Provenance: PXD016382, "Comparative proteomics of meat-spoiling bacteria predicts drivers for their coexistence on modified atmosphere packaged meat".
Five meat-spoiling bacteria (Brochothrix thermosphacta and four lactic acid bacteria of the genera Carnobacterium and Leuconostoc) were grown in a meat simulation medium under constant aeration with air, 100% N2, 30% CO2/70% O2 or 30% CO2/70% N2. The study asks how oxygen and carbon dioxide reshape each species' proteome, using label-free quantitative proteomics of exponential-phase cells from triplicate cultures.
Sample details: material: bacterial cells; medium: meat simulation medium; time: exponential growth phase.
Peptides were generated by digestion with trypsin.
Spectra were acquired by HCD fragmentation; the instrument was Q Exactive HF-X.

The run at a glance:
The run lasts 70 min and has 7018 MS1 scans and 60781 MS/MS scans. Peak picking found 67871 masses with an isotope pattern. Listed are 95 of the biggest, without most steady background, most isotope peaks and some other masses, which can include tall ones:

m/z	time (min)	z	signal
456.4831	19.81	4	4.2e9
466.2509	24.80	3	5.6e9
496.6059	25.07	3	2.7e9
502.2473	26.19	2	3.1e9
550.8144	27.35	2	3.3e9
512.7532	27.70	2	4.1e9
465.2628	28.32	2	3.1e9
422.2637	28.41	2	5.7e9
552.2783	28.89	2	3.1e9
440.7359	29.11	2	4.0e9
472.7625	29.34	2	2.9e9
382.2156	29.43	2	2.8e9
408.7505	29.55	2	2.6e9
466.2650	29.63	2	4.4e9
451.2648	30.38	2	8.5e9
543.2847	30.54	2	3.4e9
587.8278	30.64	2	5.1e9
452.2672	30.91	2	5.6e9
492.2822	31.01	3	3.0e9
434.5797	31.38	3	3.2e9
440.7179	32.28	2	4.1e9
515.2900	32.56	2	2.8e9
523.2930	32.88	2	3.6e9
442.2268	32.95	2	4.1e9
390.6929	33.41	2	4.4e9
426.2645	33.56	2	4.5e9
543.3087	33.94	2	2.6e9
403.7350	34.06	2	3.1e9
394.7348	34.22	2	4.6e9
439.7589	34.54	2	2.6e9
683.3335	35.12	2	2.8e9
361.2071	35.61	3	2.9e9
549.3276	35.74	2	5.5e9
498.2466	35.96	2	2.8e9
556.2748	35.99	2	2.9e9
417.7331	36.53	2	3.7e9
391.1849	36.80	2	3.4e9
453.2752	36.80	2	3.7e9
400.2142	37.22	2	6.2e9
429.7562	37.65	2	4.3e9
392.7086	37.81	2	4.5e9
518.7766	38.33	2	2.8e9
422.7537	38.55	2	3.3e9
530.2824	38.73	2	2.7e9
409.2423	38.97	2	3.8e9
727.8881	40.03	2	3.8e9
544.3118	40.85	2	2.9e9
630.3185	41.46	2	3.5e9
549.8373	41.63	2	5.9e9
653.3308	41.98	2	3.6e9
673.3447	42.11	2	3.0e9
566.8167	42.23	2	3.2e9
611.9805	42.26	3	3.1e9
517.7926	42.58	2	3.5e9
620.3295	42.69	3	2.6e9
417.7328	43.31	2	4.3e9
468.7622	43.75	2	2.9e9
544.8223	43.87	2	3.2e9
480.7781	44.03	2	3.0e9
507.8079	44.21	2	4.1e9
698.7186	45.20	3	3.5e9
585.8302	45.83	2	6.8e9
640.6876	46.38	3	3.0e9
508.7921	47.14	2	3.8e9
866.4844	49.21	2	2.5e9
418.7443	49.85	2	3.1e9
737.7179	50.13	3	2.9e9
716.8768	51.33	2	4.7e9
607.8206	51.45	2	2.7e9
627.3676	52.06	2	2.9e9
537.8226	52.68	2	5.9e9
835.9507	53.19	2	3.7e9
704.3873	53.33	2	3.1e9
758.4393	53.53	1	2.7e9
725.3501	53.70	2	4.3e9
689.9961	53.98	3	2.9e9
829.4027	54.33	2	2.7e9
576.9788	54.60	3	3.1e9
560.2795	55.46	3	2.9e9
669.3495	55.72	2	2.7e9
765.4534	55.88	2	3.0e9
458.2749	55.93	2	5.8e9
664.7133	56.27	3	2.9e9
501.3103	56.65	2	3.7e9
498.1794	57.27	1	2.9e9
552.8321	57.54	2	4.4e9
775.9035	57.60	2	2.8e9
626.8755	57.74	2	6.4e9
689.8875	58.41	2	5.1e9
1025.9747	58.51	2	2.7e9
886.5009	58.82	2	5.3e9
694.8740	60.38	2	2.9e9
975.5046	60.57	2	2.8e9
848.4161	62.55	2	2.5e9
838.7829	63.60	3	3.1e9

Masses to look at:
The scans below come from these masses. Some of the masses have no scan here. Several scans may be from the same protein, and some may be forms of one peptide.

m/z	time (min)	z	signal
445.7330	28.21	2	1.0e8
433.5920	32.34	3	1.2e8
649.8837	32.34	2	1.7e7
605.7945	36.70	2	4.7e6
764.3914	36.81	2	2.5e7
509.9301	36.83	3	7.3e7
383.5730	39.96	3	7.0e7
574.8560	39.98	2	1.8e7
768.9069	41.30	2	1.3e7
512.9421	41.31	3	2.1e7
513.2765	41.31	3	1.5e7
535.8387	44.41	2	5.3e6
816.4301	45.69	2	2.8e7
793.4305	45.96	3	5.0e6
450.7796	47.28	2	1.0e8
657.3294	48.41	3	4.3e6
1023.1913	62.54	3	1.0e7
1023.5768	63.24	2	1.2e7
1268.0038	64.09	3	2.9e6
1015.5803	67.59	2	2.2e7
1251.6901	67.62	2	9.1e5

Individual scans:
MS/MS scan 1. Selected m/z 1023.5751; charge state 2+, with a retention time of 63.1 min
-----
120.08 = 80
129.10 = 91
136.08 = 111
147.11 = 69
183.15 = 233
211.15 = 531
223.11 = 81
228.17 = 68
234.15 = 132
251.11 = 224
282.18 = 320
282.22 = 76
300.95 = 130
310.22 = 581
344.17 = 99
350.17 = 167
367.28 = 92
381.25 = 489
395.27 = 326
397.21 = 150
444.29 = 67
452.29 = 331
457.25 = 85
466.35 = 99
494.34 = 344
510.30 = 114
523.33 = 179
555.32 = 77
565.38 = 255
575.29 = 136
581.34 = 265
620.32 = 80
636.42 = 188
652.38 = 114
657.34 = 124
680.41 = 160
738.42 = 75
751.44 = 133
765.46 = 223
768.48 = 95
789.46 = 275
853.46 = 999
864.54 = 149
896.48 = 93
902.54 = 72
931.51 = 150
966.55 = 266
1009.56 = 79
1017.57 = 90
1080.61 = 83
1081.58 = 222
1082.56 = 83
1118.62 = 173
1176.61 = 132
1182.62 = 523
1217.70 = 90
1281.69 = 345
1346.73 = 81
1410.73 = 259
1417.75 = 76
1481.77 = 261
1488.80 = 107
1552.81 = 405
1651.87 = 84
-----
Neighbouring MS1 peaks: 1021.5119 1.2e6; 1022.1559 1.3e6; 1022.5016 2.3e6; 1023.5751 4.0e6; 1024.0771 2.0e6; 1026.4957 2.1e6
Best candidate: ALPLVAAEVTDIPVM[+15.9949]LYSK
P(correct): 99%
Source protein: Thiamine-binding protein (KII88_06190, A0AB35G0B9)
Peak identities:
y_1 147.11
y_2 234.15
y_3 397.21
y_4 510.30
y_5 657.34
y_7 853.46
y_8 966.55
y_9 1081.58
y_10 1182.62
y_11 1281.69
y_12 1410.73
y_13 1481.77
y_14 1552.81
y_15 1651.87
y_17²⁺ 931.51
b_3 282.18
b_4 395.27
b_5 494.34
b_6 565.38
b_7 636.42
b_8 765.46
b_11 1080.61
y_1-H2O 129.10
y_7-CH4SO 789.46
y_10-CH4SO 1118.62
y_11-CH4SO 1217.70
y_12-CH4SO 1346.73
a_4 367.28
internal-LP-CO 183.15
internal-LP 211.15
internal-YS-CO 223.11
internal-YS 251.11
internal-PLV 310.22
internal-PVM[+15.9949] 344.17
internal-PLVA 381.25
internal-PLVAA 452.29
internal-IPVM[+15.9949] 457.25
internal-PLVAAE 581.34
internal-PVM[+15.9949]LY 620.32
imm Y 136.08

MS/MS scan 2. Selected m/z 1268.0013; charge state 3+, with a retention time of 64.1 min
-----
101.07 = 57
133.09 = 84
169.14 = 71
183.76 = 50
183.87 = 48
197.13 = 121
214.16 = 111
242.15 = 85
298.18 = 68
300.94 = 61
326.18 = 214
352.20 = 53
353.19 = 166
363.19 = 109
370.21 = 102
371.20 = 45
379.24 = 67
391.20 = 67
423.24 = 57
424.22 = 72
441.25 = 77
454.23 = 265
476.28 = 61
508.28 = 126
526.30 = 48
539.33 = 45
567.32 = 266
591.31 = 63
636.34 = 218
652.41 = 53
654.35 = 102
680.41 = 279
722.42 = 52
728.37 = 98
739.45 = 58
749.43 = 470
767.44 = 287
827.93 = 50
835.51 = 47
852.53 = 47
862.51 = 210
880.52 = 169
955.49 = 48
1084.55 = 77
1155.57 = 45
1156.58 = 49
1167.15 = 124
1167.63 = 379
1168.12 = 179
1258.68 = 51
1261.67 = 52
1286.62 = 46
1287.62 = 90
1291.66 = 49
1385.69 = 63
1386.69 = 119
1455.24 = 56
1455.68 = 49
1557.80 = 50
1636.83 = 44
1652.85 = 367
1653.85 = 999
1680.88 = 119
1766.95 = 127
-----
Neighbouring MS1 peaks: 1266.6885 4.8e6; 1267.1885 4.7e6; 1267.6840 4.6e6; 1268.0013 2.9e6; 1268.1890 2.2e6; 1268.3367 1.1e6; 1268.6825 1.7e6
Best candidate: no confident match

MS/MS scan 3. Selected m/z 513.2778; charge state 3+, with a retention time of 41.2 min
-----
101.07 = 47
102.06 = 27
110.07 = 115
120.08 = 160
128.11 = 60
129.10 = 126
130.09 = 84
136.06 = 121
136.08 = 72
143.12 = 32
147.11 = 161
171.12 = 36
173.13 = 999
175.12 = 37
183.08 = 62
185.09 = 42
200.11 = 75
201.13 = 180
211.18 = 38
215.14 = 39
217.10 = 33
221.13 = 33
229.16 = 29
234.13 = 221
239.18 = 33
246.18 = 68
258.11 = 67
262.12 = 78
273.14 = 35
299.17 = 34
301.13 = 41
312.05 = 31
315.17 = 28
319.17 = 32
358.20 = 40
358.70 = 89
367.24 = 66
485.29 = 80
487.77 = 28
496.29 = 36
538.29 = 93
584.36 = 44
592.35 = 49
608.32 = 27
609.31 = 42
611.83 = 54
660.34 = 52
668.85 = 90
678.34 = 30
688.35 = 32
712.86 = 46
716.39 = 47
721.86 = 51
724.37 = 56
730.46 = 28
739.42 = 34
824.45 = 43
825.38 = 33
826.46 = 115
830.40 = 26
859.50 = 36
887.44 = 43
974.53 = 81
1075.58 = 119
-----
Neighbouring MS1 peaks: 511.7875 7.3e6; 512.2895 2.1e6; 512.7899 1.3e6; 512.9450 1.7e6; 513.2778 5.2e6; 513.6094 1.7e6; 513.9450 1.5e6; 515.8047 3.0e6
Best candidate: SINFTDEEQKVVK as its M+1 isotope
P(correct): 99%
Source protein: Ribosome-binding ATPase YchF (ychF, A0AB35FXW4)
Peak identities:
y_1 147.11
y_2 246.18
y_3²⁺ 173.13
y_6 730.46
y_7 859.50
y_8 974.53
y_8²⁺ 487.77
y_9 1075.58
y_9²⁺ 538.29
y_10²⁺ 611.83
y_11²⁺ 668.85
b_2 201.13
b_3 315.17
y_1-H2O 129.10
y_1-NH3 130.09
y_2-NH3 229.16
y_11-NH3²⁺ 660.34
internal-NF-CO 234.13
internal-EQ 258.11
internal-NF 262.12
imm Q 101.07
imm E 102.06
imm F 120.08

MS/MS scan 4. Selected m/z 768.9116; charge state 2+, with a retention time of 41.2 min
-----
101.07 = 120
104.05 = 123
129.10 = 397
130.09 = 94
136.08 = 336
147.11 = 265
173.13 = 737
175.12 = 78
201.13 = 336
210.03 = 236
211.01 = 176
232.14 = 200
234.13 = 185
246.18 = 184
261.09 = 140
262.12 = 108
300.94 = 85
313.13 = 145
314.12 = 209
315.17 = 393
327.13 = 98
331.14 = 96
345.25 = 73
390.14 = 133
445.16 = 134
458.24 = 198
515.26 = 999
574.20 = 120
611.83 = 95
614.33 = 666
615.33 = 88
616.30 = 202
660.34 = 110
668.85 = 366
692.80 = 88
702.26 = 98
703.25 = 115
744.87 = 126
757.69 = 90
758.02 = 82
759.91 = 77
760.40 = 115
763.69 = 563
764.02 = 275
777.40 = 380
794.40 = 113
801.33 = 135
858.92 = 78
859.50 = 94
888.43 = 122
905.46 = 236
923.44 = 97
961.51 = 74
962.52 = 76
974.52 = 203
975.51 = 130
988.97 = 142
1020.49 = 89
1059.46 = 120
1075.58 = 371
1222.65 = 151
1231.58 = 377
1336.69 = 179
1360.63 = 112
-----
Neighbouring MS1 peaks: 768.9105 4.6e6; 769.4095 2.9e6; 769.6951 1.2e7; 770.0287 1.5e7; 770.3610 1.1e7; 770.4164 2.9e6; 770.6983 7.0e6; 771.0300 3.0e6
Best candidate: SINFTDEEQKVVK
P(correct): 99%
Source protein: Ribosome-binding ATPase YchF (ychF, A0AB35FXW4)
Peak identities:
y_1 147.11
y_2 246.18
y_3 345.25
y_7 859.50
y_8 974.52
y_9 1075.58
y_10 1222.65
y_10²⁺ 611.83
y_11 1336.69
y_11²⁺ 668.85
b_2 201.13
b_3 315.17
y_1-H2O 129.10
y_1-NH3 130.09
y_11-NH3²⁺ 660.34
a_2 173.13
precursor-NH3²⁺ 760.40
imm Q 101.07
Looks chimeric with: QWM[+15.9949]EEVKEPNDQYVGPEGR, 3+, precursor 769.70. Ions: y_1 175.12, y_2 232.14, y_4 458.24, y_5 515.26, y_6 614.33, y_7 777.40, y_8 905.46, y_9 1020.49, y_11 1231.58, y_12 1360.63

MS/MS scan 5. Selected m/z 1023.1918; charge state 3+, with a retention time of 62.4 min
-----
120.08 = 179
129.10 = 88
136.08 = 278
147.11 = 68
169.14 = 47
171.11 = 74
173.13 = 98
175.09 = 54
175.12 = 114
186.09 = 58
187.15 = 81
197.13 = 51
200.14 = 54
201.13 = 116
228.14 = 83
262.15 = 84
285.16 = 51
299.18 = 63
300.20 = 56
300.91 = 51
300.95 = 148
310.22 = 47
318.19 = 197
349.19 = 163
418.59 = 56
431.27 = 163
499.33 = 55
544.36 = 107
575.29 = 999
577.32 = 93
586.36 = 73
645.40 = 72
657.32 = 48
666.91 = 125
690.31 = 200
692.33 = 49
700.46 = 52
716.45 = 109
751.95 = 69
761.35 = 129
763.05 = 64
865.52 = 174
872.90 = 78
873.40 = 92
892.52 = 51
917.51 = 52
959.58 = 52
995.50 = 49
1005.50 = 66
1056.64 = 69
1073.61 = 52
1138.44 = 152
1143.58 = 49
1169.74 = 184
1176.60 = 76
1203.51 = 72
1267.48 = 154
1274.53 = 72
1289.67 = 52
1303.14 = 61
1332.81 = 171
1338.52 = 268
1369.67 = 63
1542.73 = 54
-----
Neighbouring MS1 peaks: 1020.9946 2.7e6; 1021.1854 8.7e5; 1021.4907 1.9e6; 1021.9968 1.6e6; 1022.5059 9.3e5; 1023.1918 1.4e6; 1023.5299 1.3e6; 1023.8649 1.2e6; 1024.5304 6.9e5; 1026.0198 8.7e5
Best candidate: GLFLLTSKPVLYVANLAEDDM[+15.9949]ADPESSR
P(correct): 99%
Source protein: Ribosome-binding ATPase YchF (ychF, A0AB35FXW4)
Peak identities:
y_1 175.12
y_2 262.15
y_3 349.19
y_5 575.29
y_6 690.31
y_7 761.35
y_10 1138.44
y_11 1267.48
y_12 1338.52
b_2 171.11
b_3 318.19
b_4 431.27
b_5 544.36
b_6 645.40
b_11 1169.74
b_12 1332.81
b_12²⁺ 666.91
b_13²⁺ 716.45
b_14²⁺ 751.95
b_16²⁺ 865.52
y_12-CH4SO 1274.53
b_17-NH3²⁺ 892.52
internal-PV-CO 169.14
internal-AN 186.09
internal-PV 197.13
internal-NL-CO 200.14
internal-NL 228.14
internal-VAN 285.16
internal-ANL 299.18
internal-PVL 310.22
imm F 120.08
imm Y 136.08

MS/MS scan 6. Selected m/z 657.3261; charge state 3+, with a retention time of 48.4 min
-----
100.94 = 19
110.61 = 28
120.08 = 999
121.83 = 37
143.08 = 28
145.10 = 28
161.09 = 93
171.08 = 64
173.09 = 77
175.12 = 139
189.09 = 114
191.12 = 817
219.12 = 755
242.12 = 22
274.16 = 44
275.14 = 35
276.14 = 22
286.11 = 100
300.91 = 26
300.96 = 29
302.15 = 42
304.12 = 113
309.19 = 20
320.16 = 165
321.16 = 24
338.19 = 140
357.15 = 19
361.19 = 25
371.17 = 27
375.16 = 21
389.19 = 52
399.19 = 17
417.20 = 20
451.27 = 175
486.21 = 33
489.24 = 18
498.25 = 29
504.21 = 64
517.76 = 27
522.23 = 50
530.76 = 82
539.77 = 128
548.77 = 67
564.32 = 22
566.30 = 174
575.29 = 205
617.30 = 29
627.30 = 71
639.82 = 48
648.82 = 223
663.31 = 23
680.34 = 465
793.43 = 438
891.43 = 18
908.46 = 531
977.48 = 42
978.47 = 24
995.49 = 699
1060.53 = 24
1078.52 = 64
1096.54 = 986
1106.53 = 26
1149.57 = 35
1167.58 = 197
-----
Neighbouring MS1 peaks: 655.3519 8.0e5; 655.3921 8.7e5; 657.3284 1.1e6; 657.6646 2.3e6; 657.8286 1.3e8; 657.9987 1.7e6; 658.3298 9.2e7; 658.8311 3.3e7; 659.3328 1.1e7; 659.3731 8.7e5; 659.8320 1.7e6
Best candidate: unassigned

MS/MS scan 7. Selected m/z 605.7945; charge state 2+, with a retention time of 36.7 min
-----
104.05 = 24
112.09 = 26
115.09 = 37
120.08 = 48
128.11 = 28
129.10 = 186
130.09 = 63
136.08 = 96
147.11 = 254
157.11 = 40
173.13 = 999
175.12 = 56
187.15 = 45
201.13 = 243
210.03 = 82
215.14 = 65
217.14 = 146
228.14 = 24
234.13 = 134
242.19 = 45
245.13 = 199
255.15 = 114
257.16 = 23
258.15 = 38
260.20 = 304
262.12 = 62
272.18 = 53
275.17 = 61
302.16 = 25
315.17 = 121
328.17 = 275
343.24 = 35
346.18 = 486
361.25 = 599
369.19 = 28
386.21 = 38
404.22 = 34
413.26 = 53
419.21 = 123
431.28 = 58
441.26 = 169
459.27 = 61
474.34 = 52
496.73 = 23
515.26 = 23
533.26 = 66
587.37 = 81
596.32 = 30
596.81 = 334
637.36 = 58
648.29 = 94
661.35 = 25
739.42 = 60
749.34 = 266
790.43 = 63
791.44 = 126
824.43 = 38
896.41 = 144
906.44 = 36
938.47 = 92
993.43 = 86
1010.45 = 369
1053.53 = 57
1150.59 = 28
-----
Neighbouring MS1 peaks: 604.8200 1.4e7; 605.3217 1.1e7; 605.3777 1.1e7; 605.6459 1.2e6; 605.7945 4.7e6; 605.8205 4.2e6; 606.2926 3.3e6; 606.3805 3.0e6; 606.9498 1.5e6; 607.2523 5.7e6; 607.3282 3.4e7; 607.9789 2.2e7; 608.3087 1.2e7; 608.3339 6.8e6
Relative to scan 4, the neutral mass is about 326.23 Da lighter. Shared peaks include that scan's b_2, b_3 and y_1. Moved by the same mass: that scan's y_7 to 533.26 (y_4 here), y_8 to 648.29 (y_5 here), y_9 to 749.34 (y_6 here), y_10 to 896.41 (y_7 here), y_11 to 1010.45 (y_8 here).
Best candidate: SINFTDEEQK
P(correct): 90%
Source protein: Ribosome-binding ATPase YchF (ychF, A0AB35FXW4)
Peak identities:
y_1 147.11
y_2 275.17
y_3 404.22
y_4 533.26
y_5 648.29
y_6 749.34
y_7 896.41
y_8 1010.45
b_2 201.13
b_3 315.17
y_1-H2O 129.10
y_1-NH3 130.09
y_2-H2O 257.16
y_2-NH3 258.15
y_3-H2O 386.21
y_4-H2O 515.26
y_8-NH3 993.43
y_8-H2O²⁺ 496.73
a_2 173.13
imm F 120.08

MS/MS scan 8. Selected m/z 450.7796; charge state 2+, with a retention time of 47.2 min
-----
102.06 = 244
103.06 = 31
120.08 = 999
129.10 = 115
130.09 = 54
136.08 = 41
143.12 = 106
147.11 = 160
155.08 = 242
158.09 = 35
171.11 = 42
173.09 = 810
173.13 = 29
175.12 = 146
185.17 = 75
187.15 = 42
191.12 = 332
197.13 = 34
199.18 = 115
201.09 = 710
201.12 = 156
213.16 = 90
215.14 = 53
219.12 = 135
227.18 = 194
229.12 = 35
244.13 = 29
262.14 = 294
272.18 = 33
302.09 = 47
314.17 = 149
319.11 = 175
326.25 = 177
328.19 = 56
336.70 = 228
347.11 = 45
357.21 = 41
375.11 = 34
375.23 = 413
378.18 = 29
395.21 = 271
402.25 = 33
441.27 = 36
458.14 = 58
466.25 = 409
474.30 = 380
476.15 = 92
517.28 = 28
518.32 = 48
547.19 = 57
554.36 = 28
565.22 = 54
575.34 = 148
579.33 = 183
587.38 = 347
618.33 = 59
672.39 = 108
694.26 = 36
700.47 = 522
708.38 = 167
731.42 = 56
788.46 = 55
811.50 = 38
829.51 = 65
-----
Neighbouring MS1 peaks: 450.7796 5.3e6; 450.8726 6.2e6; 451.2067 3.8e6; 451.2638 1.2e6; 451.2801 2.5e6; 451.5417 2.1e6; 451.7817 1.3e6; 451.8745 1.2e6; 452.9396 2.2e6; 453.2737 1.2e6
Best candidate: AELLVLDK
P(correct): 99%
Source protein: Ribosome-binding ATPase YchF (ychF, A0AB35FXW4)
Peak identities:
y_1 147.11
y_2 262.14
y_3 375.23
y_4 474.30
y_5 587.38
y_6 700.47
y_7 829.51
b_2 201.09
b_3 314.17
y_1-H2O 129.10
y_1-NH3 130.09
y_2-H2O 244.13
y_3-H2O 357.21
y_7-H2O 811.50
a_2 173.09
internal-LLV 326.25
internal-VLD 328.19
internal-LVLD 441.27
imm E 102.06

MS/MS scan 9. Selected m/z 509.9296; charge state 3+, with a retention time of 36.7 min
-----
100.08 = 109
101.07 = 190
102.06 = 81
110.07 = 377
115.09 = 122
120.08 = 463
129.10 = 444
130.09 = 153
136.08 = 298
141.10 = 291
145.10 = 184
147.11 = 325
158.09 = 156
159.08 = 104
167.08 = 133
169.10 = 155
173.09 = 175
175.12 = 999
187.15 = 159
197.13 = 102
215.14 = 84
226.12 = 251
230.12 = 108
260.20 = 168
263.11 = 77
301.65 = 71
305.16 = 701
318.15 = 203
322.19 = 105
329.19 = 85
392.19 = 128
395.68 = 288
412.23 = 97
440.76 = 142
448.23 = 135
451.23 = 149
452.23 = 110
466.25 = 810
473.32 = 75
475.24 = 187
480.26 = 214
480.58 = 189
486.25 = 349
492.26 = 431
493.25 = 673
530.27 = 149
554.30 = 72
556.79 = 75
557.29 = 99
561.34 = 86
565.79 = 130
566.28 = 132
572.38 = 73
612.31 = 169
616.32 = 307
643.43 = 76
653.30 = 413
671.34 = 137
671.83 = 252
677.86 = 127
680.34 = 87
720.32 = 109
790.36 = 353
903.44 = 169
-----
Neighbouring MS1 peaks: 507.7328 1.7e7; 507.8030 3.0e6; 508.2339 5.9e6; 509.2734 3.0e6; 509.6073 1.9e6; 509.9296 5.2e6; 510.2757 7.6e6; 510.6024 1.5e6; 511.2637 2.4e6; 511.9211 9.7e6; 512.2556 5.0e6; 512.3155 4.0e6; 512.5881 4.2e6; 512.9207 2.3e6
Best candidate: APQTAGVIHSDFER
P(correct): 99%
Source protein: Ribosome-binding ATPase YchF (ychF, A0AB35FXW4)
Peak identities:
y_1 175.12
y_3 451.23
y_3²⁺ 226.12
y_5 653.30
y_6 790.36
y_6²⁺ 395.68
y_7 903.44
y_7²⁺ 452.23
y_9²⁺ 530.27
y_10²⁺ 565.79
y_11²⁺ 616.32
y_12²⁺ 680.34
y_13³⁺ 486.25
b_2 169.10
y_1-NH3 158.09
y_5-H2O²⁺ 318.15
y_8-NH3²⁺ 493.25
y_10-H2O²⁺ 556.79
y_12-H2O²⁺ 671.34
y_12-NH3²⁺ 671.83
a_2 141.10
internal-TA-CO 145.10
internal-TA 173.09
internal-QT 230.12
internal-TAGV 329.19
internal-PQTAGV 554.30
imm Q 101.07
imm E 102.06
imm H 110.07
imm F 120.08
y_10-H2O²⁺ iso1 557.29

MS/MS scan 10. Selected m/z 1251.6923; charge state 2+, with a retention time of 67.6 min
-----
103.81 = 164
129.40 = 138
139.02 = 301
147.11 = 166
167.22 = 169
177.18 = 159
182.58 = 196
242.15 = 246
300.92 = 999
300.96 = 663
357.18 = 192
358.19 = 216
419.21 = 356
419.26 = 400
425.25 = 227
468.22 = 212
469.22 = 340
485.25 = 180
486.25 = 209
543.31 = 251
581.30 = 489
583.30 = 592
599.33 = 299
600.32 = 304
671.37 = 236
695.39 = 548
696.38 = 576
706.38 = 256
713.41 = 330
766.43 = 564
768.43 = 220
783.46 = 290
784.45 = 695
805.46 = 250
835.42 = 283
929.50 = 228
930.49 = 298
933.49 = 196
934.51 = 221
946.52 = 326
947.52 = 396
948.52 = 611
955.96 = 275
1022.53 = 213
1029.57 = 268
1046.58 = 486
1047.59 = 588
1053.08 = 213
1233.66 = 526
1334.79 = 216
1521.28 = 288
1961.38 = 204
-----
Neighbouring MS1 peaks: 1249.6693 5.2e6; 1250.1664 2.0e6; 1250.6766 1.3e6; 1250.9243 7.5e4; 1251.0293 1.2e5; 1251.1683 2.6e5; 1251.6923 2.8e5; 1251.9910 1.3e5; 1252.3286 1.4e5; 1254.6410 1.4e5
Best candidate: unknown

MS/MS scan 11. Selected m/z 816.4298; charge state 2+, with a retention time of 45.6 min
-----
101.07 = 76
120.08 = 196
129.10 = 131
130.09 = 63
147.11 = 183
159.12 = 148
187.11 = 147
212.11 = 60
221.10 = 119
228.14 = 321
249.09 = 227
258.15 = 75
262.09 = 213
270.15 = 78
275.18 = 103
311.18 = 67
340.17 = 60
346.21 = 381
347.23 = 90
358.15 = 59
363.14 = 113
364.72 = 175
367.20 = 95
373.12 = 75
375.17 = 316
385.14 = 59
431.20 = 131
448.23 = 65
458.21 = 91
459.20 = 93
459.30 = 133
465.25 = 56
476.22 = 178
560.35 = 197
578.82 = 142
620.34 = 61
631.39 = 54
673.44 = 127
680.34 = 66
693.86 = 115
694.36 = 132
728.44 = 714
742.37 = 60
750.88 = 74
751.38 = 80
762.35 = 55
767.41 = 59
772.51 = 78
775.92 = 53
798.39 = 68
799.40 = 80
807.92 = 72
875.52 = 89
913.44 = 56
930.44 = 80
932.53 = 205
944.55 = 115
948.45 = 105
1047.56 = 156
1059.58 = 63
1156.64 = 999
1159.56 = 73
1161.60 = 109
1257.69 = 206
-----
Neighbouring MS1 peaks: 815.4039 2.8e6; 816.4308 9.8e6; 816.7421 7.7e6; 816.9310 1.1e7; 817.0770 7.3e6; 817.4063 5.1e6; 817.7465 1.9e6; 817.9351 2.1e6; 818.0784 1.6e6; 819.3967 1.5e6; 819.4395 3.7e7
Best candidate: INM[+15.9949]TPDGDVLTIAQK
P(correct): 99%
Source protein: Thiamine-binding protein (KII88_06190, A0AB35G0B9)
Peak identities:
y_1 147.11
y_2 275.18
y_3 346.21
y_4 459.30
y_5 560.35
y_6 673.44
y_7 772.51
y_9 944.55
y_10 1059.58
y_11 1156.64
y_11²⁺ 578.82
y_12 1257.69
b_2 228.14
b_3 375.17
b_4 476.22
y_1-H2O 129.10
y_1-NH3 130.09
y_2-NH3 258.15
y_12-H2O²⁺ 620.34
y_13-H2O²⁺ 693.86
y_14-H2O²⁺ 750.88
b_3-CH4SO 311.18
b_3-NH3 358.15
b_4-H2O 458.21
b_4-NH3 459.20
a_4 448.23
precursor-NH3²⁺ 807.92
internal-M[+15.9949]T-CO 221.10
internal-M[+15.9949]T 249.09
internal-NM[+15.9949] 262.09
internal-NM[+15.9949]T 363.14
internal-PDGD 385.14
imm Q 101.07
y_13-H2O²⁺ iso1 694.36
y_14-H2O²⁺ iso1 751.38

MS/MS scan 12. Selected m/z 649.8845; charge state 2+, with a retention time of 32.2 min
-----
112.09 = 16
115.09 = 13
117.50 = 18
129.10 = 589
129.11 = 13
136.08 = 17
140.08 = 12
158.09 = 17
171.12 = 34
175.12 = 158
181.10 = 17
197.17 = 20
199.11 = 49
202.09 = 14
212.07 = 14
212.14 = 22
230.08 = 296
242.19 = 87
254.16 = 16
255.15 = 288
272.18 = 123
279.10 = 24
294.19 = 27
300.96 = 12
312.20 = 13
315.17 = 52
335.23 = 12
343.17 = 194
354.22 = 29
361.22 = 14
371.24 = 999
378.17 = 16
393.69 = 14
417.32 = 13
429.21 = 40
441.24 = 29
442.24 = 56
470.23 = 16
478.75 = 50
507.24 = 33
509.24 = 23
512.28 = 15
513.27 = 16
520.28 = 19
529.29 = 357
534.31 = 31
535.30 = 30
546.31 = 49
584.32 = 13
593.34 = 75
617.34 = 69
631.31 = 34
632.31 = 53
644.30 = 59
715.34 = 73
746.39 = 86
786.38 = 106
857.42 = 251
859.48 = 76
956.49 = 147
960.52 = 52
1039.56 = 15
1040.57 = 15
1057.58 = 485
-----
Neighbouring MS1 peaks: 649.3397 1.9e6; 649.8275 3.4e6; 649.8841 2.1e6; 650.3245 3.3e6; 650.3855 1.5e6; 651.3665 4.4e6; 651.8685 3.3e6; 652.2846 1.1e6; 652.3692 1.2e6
Best candidate: IKPTLEAGQSVR
P(correct): 99%
Source protein: Ribosome-binding ATPase YchF (ychF, A0AB35FXW4)
Peak identities:
y_1 175.12
y_3 361.22
y_5 546.31
y_6 617.34
y_7 746.39
y_8 859.48
y_9 960.52
y_10 1057.58
y_10²⁺ 529.29
y_11²⁺ 593.34
b_2 242.19
y_1-NH3 158.09
y_10-H2O 1039.56
y_10-H2O²⁺ 520.28
internal-PTL-H2O 294.19
internal-PTL 312.20
internal-QSV 315.17
internal-PTLE 441.24
internal-PTLEA 512.28
imm R-NH3 112.09
imm R 129.11
y_10-H2O iso1 1040.57

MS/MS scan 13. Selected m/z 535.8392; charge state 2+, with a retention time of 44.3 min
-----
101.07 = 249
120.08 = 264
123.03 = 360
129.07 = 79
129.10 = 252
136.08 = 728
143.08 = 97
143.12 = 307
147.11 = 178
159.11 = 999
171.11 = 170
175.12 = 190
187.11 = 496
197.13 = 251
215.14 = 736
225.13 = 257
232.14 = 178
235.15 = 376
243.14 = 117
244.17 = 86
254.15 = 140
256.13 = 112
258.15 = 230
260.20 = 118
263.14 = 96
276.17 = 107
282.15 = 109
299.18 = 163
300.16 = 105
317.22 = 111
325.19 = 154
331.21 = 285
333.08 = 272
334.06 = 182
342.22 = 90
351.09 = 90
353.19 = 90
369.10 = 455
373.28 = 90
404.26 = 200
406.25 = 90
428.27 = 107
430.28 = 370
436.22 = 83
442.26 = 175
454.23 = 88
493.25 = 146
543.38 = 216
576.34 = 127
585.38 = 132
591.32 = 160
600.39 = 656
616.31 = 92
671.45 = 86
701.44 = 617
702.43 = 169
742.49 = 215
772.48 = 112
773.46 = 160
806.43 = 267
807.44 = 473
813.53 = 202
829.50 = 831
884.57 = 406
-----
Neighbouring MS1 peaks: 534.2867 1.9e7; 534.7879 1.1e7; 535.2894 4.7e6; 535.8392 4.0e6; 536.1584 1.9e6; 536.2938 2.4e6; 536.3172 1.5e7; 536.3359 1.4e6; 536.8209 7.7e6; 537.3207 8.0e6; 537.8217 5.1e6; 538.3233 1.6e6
Best candidate: SVAAAQGILIK
P(correct): 99%
Source protein: P-type Cu(+) transporter (cadA, A0AB35FWK5)
Peak identities:
y_1 147.11
y_2 260.20
y_3 373.28
y_6 671.45
y_7 742.49
y_8 813.53
y_9 884.57
b_2 187.11
b_3 258.15
y_1-H2O 129.10
a_2 159.11
internal-QGI 299.18
imm Q 101.07

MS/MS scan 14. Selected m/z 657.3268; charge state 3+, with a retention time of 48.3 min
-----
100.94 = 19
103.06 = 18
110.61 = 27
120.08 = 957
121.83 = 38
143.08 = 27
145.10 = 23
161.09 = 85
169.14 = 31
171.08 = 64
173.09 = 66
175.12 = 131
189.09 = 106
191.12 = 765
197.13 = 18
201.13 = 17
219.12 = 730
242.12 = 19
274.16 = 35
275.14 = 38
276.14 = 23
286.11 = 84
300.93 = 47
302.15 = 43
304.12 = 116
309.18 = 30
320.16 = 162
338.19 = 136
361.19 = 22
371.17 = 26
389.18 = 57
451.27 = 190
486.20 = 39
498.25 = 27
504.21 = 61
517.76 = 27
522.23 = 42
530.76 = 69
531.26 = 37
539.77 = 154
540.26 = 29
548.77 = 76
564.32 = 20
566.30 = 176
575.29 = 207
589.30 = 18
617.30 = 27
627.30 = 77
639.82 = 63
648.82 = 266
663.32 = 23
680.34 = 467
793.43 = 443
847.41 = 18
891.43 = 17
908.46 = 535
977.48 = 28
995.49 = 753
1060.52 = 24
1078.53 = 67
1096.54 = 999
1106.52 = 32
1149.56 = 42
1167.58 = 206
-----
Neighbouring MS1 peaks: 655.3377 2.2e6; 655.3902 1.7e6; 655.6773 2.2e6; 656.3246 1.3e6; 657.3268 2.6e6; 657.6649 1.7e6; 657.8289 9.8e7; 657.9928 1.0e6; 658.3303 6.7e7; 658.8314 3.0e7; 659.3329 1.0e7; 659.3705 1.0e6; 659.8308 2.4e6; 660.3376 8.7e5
Best candidate: unknown

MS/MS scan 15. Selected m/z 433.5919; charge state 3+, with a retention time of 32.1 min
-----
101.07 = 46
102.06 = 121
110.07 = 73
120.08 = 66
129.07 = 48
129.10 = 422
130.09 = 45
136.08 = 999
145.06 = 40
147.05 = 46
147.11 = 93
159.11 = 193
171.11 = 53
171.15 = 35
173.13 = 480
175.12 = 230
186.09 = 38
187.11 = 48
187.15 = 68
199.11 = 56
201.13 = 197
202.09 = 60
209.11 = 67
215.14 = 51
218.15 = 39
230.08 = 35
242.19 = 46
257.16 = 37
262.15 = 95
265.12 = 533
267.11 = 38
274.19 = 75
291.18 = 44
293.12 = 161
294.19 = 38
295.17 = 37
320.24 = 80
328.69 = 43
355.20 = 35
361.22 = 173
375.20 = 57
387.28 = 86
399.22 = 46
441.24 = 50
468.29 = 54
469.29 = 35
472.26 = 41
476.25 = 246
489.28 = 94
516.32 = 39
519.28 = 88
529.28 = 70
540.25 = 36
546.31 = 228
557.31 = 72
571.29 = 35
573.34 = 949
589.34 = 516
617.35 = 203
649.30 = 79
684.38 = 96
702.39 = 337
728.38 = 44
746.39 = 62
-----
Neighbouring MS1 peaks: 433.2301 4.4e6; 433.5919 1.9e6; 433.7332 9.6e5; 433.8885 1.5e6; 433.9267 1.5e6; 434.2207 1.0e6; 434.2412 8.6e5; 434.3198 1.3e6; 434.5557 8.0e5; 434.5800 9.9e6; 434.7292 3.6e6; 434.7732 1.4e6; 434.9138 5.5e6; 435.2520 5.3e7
Same neutral mass as scan 12, at another charge and at about the same time. Recurring here: scan 12's b_2, y_1, y_3, y_5, y_6 and y_7.
Best candidate: IKPTLEAGQSVR
P(correct): 99%
Source protein: Ribosome-binding ATPase YchF (ychF, A0AB35FXW4)
Peak identities:
y_1 175.12
y_2 274.19
y_3 361.22
y_4 489.28
y_5 546.31
y_6 617.35
y_7 746.39
b_2 242.19
y_2-NH3 257.16
y_4-NH3 472.26
y_7-H2O 728.38
imm Q 101.07
imm E 102.06
Looks chimeric with: YEGEIVR, 2+, precursor 433.23. Ions: b_2 293.12, y_3 387.28, y_4 516.32, y_5 573.34, y_6 702.39

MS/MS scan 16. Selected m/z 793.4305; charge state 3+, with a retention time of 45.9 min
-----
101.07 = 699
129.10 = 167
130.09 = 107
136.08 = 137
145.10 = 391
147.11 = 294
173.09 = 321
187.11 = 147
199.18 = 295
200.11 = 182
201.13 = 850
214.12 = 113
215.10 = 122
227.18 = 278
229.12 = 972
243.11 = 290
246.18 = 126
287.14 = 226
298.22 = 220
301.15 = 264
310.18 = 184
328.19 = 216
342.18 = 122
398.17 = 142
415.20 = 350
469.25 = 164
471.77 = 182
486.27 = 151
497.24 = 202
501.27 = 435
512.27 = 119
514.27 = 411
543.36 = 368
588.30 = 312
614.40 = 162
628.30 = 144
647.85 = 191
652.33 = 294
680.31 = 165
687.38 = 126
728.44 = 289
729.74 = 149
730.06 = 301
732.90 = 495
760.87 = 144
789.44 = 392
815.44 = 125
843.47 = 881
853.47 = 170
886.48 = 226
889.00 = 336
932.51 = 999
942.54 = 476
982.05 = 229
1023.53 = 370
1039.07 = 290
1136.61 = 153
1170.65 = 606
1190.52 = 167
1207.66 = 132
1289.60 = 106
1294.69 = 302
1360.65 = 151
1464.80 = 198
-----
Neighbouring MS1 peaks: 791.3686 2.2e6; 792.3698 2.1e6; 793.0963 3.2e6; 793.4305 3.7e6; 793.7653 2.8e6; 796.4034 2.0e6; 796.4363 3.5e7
Best candidate: TAQNVSAQLGISAIHAQVSPQEK as its M+1 isotope
P(correct): 99%
Source protein: P-type Cu(+) transporter (cadA, A0AB35FWK5)
Peak identities:
y_1 147.11
y_4 501.27
y_5 588.30
y_6 687.38
y_7 815.44
y_8 886.48
y_9 1023.53
y_9²⁺ 512.27
y_10 1136.61
y_11 1207.66
y_12 1294.69
y_12²⁺ 647.85
y_14 1464.80
y_14²⁺ 732.90
y_15²⁺ 789.44
y_16²⁺ 853.47
y_17²⁺ 889.00
y_18²⁺ 932.51
y_19²⁺ 982.05
y_20²⁺ 1039.07
b_2 173.09
b_3 301.15
b_4 415.20
b_5 514.27
y_1-H2O 129.10
y_1-NH3 130.09
b_4-NH3 398.17
b_5-NH3 497.24
a_2 145.10
a_5 486.27
internal-VS 187.11
internal-AQ 200.11
internal-IS 201.13
internal-NV 214.12
internal-QN 243.11
internal-SAQ 287.14
internal-QNV 342.18
imm Q 101.07

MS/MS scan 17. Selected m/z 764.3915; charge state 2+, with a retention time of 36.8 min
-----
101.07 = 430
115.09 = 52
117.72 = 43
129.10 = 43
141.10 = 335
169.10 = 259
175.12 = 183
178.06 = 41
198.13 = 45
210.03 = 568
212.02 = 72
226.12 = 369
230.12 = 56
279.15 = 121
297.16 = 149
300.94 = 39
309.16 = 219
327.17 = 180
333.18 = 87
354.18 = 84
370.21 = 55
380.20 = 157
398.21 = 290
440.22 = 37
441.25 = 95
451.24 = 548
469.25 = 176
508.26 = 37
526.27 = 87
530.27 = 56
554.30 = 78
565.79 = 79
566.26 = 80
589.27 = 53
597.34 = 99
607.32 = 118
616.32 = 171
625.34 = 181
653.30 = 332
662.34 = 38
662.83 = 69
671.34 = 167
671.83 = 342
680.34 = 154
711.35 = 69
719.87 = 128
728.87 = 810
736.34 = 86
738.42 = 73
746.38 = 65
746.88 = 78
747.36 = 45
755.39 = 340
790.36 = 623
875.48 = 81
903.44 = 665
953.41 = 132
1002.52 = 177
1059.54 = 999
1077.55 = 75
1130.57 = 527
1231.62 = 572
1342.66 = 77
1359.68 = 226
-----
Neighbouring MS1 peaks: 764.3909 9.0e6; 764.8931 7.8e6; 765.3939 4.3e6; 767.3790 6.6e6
Same neutral mass as scan 9, in a different charge state and at about the same time. The peaks in common include that scan's y_3, y_5, y_6, y_7, y_9²⁺, y_10²⁺, y_11²⁺ and y_12²⁺.
Best candidate: APQTAGVIHSDFER
P(correct): 99%
Source protein: Ribosome-binding ATPase YchF (ychF, A0AB35FXW4)
Peak identities:
y_1 175.12
y_3 451.24
y_4 566.26
y_5 653.30
y_6 790.36
y_7 903.44
y_8 1002.52
y_9 1059.54
y_9²⁺ 530.27
y_10 1130.57
y_10²⁺ 565.79
y_11 1231.62
y_11²⁺ 616.32
y_12 1359.68
y_12²⁺ 680.34
y_13²⁺ 728.87
b_2 169.10
b_3 297.16
b_4 398.21
b_5 469.25
b_6 526.27
b_7 625.34
b_8 738.42
b_9 875.48
b_11 1077.55
y_12-NH3 1342.66
y_12-H2O²⁺ 671.34
y_12-NH3²⁺ 671.83
y_13-H2O²⁺ 719.87
b_3-H2O 279.15
b_4-H2O 380.20
b_6-H2O 508.26
b_7-H2O 607.32
a_2 141.10
a_4 370.21
a_5 441.25
a_7 597.34
precursor-H2O²⁺ 755.39
internal-PQ-CO 198.13
internal-PQ 226.12
internal-QT 230.12
internal-PQT-H2O 309.16
internal-PQT 327.17
internal-PQTAGV 554.30
imm Q 101.07

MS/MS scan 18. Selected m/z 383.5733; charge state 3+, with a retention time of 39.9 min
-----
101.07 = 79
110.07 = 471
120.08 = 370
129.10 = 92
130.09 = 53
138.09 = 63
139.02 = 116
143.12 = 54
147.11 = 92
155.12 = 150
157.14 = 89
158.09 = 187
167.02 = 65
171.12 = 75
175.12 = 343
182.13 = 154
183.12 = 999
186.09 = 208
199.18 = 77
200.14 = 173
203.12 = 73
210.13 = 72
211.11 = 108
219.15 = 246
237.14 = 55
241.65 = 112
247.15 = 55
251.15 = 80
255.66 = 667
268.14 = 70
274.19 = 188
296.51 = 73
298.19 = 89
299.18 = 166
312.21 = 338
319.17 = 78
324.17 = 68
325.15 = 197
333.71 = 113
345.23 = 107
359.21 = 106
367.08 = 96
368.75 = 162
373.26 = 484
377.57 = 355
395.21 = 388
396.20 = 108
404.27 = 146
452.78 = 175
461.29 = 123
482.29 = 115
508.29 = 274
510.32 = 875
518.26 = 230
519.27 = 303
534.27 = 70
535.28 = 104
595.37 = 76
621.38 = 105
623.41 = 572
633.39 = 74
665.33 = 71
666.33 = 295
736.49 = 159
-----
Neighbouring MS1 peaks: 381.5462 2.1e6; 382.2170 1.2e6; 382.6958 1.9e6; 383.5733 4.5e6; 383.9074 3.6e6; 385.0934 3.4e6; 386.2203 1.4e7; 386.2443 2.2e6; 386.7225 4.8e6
Best candidate: QVNAIIHVVR
P(correct): 99%
Source protein: Ribosome-binding ATPase YchF (ychF, A0AB35FXW4)
Peak identities:
y_1 175.12
y_2 274.19
y_3 373.26
y_4 510.32
y_4²⁺ 255.66
y_5 623.41
y_5²⁺ 312.21
y_6 736.49
y_6²⁺ 368.75
y_7²⁺ 404.27
y_8²⁺ 461.29
y_1-NH3 158.09
y_8-NH3²⁺ 452.78
b_2-H2O 210.13
b_2-NH3 211.11
b_3-H2O 324.17
b_3-NH3 325.15
b_4-H2O 395.21
b_4-NH3 396.20
b_5-H2O 508.29
b_6-H2O 621.38
a_1 101.07
a_2 200.14
precursor-H2O³⁺ 377.57
internal-NA 186.09
internal-HV 237.14
internal-IH 251.15
internal-NAI 299.18
imm H 110.07

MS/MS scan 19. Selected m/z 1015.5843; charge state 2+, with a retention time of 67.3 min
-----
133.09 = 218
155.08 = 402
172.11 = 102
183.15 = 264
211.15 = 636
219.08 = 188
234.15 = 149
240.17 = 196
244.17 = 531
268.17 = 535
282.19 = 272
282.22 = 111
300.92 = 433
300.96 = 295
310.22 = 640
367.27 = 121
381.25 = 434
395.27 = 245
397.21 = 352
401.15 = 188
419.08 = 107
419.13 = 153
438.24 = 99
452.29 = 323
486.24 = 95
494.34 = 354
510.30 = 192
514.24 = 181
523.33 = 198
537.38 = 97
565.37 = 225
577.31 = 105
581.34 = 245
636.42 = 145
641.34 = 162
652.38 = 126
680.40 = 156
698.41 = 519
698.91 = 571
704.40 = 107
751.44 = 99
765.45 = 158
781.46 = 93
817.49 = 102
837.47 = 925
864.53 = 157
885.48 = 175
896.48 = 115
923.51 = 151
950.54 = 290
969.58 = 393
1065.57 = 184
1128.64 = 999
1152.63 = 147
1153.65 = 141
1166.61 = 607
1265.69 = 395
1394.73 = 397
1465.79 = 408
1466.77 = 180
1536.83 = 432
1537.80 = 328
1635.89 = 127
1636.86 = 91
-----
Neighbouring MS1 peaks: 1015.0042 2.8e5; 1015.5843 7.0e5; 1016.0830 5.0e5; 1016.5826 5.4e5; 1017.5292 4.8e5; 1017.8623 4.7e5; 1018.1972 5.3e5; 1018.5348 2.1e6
Against scan 1, this peptide measures about 15.98 Da lighter. Recurring here: scan 1's b_4, b_5, b_6, b_7, b_8, y_2, y_3 and y_4. Moved by the same mass: that scan's y_5 to 641.34, y_7 to 837.47, y_9 to 1065.57, y_10 to 1166.61, y_11 to 1265.69.
Best candidate: ALPLVAAEVTDIPVMLYSK
P(correct): 99%
Source protein: Thiamine-binding protein (KII88_06190, A0AB35G0B9)
Peak identities:
y_2 234.15
y_3 397.21
y_4 510.30
y_5 641.34
y_7 837.47
y_8 950.54
y_9 1065.57
y_10 1166.61
y_11 1265.69
y_12 1394.73
y_13 1465.79
y_14 1536.83
y_15 1635.89
y_17²⁺ 923.51
b_3 282.19
b_4 395.27
b_5 494.34
b_6 565.37
b_7 636.42
b_8 765.45
b_9 864.53
a_4 367.27
a_6 537.38
internal-PLV 310.22
internal-PLVA 381.25
internal-PLVAA 452.29
internal-PLVAAE 581.34

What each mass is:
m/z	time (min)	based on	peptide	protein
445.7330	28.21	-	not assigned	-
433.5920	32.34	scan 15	IKPTLEAGQSVR	ychF
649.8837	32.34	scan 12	IKPTLEAGQSVR	ychF
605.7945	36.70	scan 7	SINFTDEEQK	ychF
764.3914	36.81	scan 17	APQTAGVIHSDFER	ychF
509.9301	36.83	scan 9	APQTAGVIHSDFER	ychF
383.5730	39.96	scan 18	QVNAIIHVVR	ychF
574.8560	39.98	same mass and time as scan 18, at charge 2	QVNAIIHVVR	ychF
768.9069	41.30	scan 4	SINFTDEEQKVVK	ychF
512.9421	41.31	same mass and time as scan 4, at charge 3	SINFTDEEQKVVK	ychF
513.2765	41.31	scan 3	SINFTDEEQKVVK as its M+1 isotope	ychF
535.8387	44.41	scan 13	SVAAAQGILIK	cadA
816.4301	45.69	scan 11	INM[+15.9949]TPDGDVLTIAQK	Thiamine-binding protein (A0AB35G0B9)
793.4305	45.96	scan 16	TAQNVSAQLGISAIHAQVSPQEK as its M+1 isotope	cadA
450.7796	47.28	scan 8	AELLVLDK	ychF
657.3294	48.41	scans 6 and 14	not assigned	-
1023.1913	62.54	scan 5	GLFLLTSKPVLYVANLAEDDM[+15.9949]ADPESSR	ychF
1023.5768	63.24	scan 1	ALPLVAAEVTDIPVM[+15.9949]LYSK	Thiamine-binding protein (A0AB35G0B9)
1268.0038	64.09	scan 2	not assigned	-
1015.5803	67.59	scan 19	ALPLVAAEVTDIPVMLYSK	Thiamine-binding protein (A0AB35G0B9)
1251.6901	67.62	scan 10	not assigned	-

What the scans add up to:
- Scans 1, 11 and 19: 2 peptides of Thiamine-binding protein (KII88_06190, A0AB35G0B9). These scans cover residues 62-95 of its 102 residues.
- Scans 3, 4, 5, 7, 8, 9, 12, 15, 17 and 18: 7 peptides of Ribosome-binding ATPase YchF (ychF, A0AB35FXW4). These scans cover residues 96-105, 160-220 and 304-317 of its 366 residues.
- Scans 13 and 16: 2 peptides of P-type Cu(+) transporter (cadA, A0AB35FWK5). These scans cover residues 355-365 and 531-553 of its 684 residues.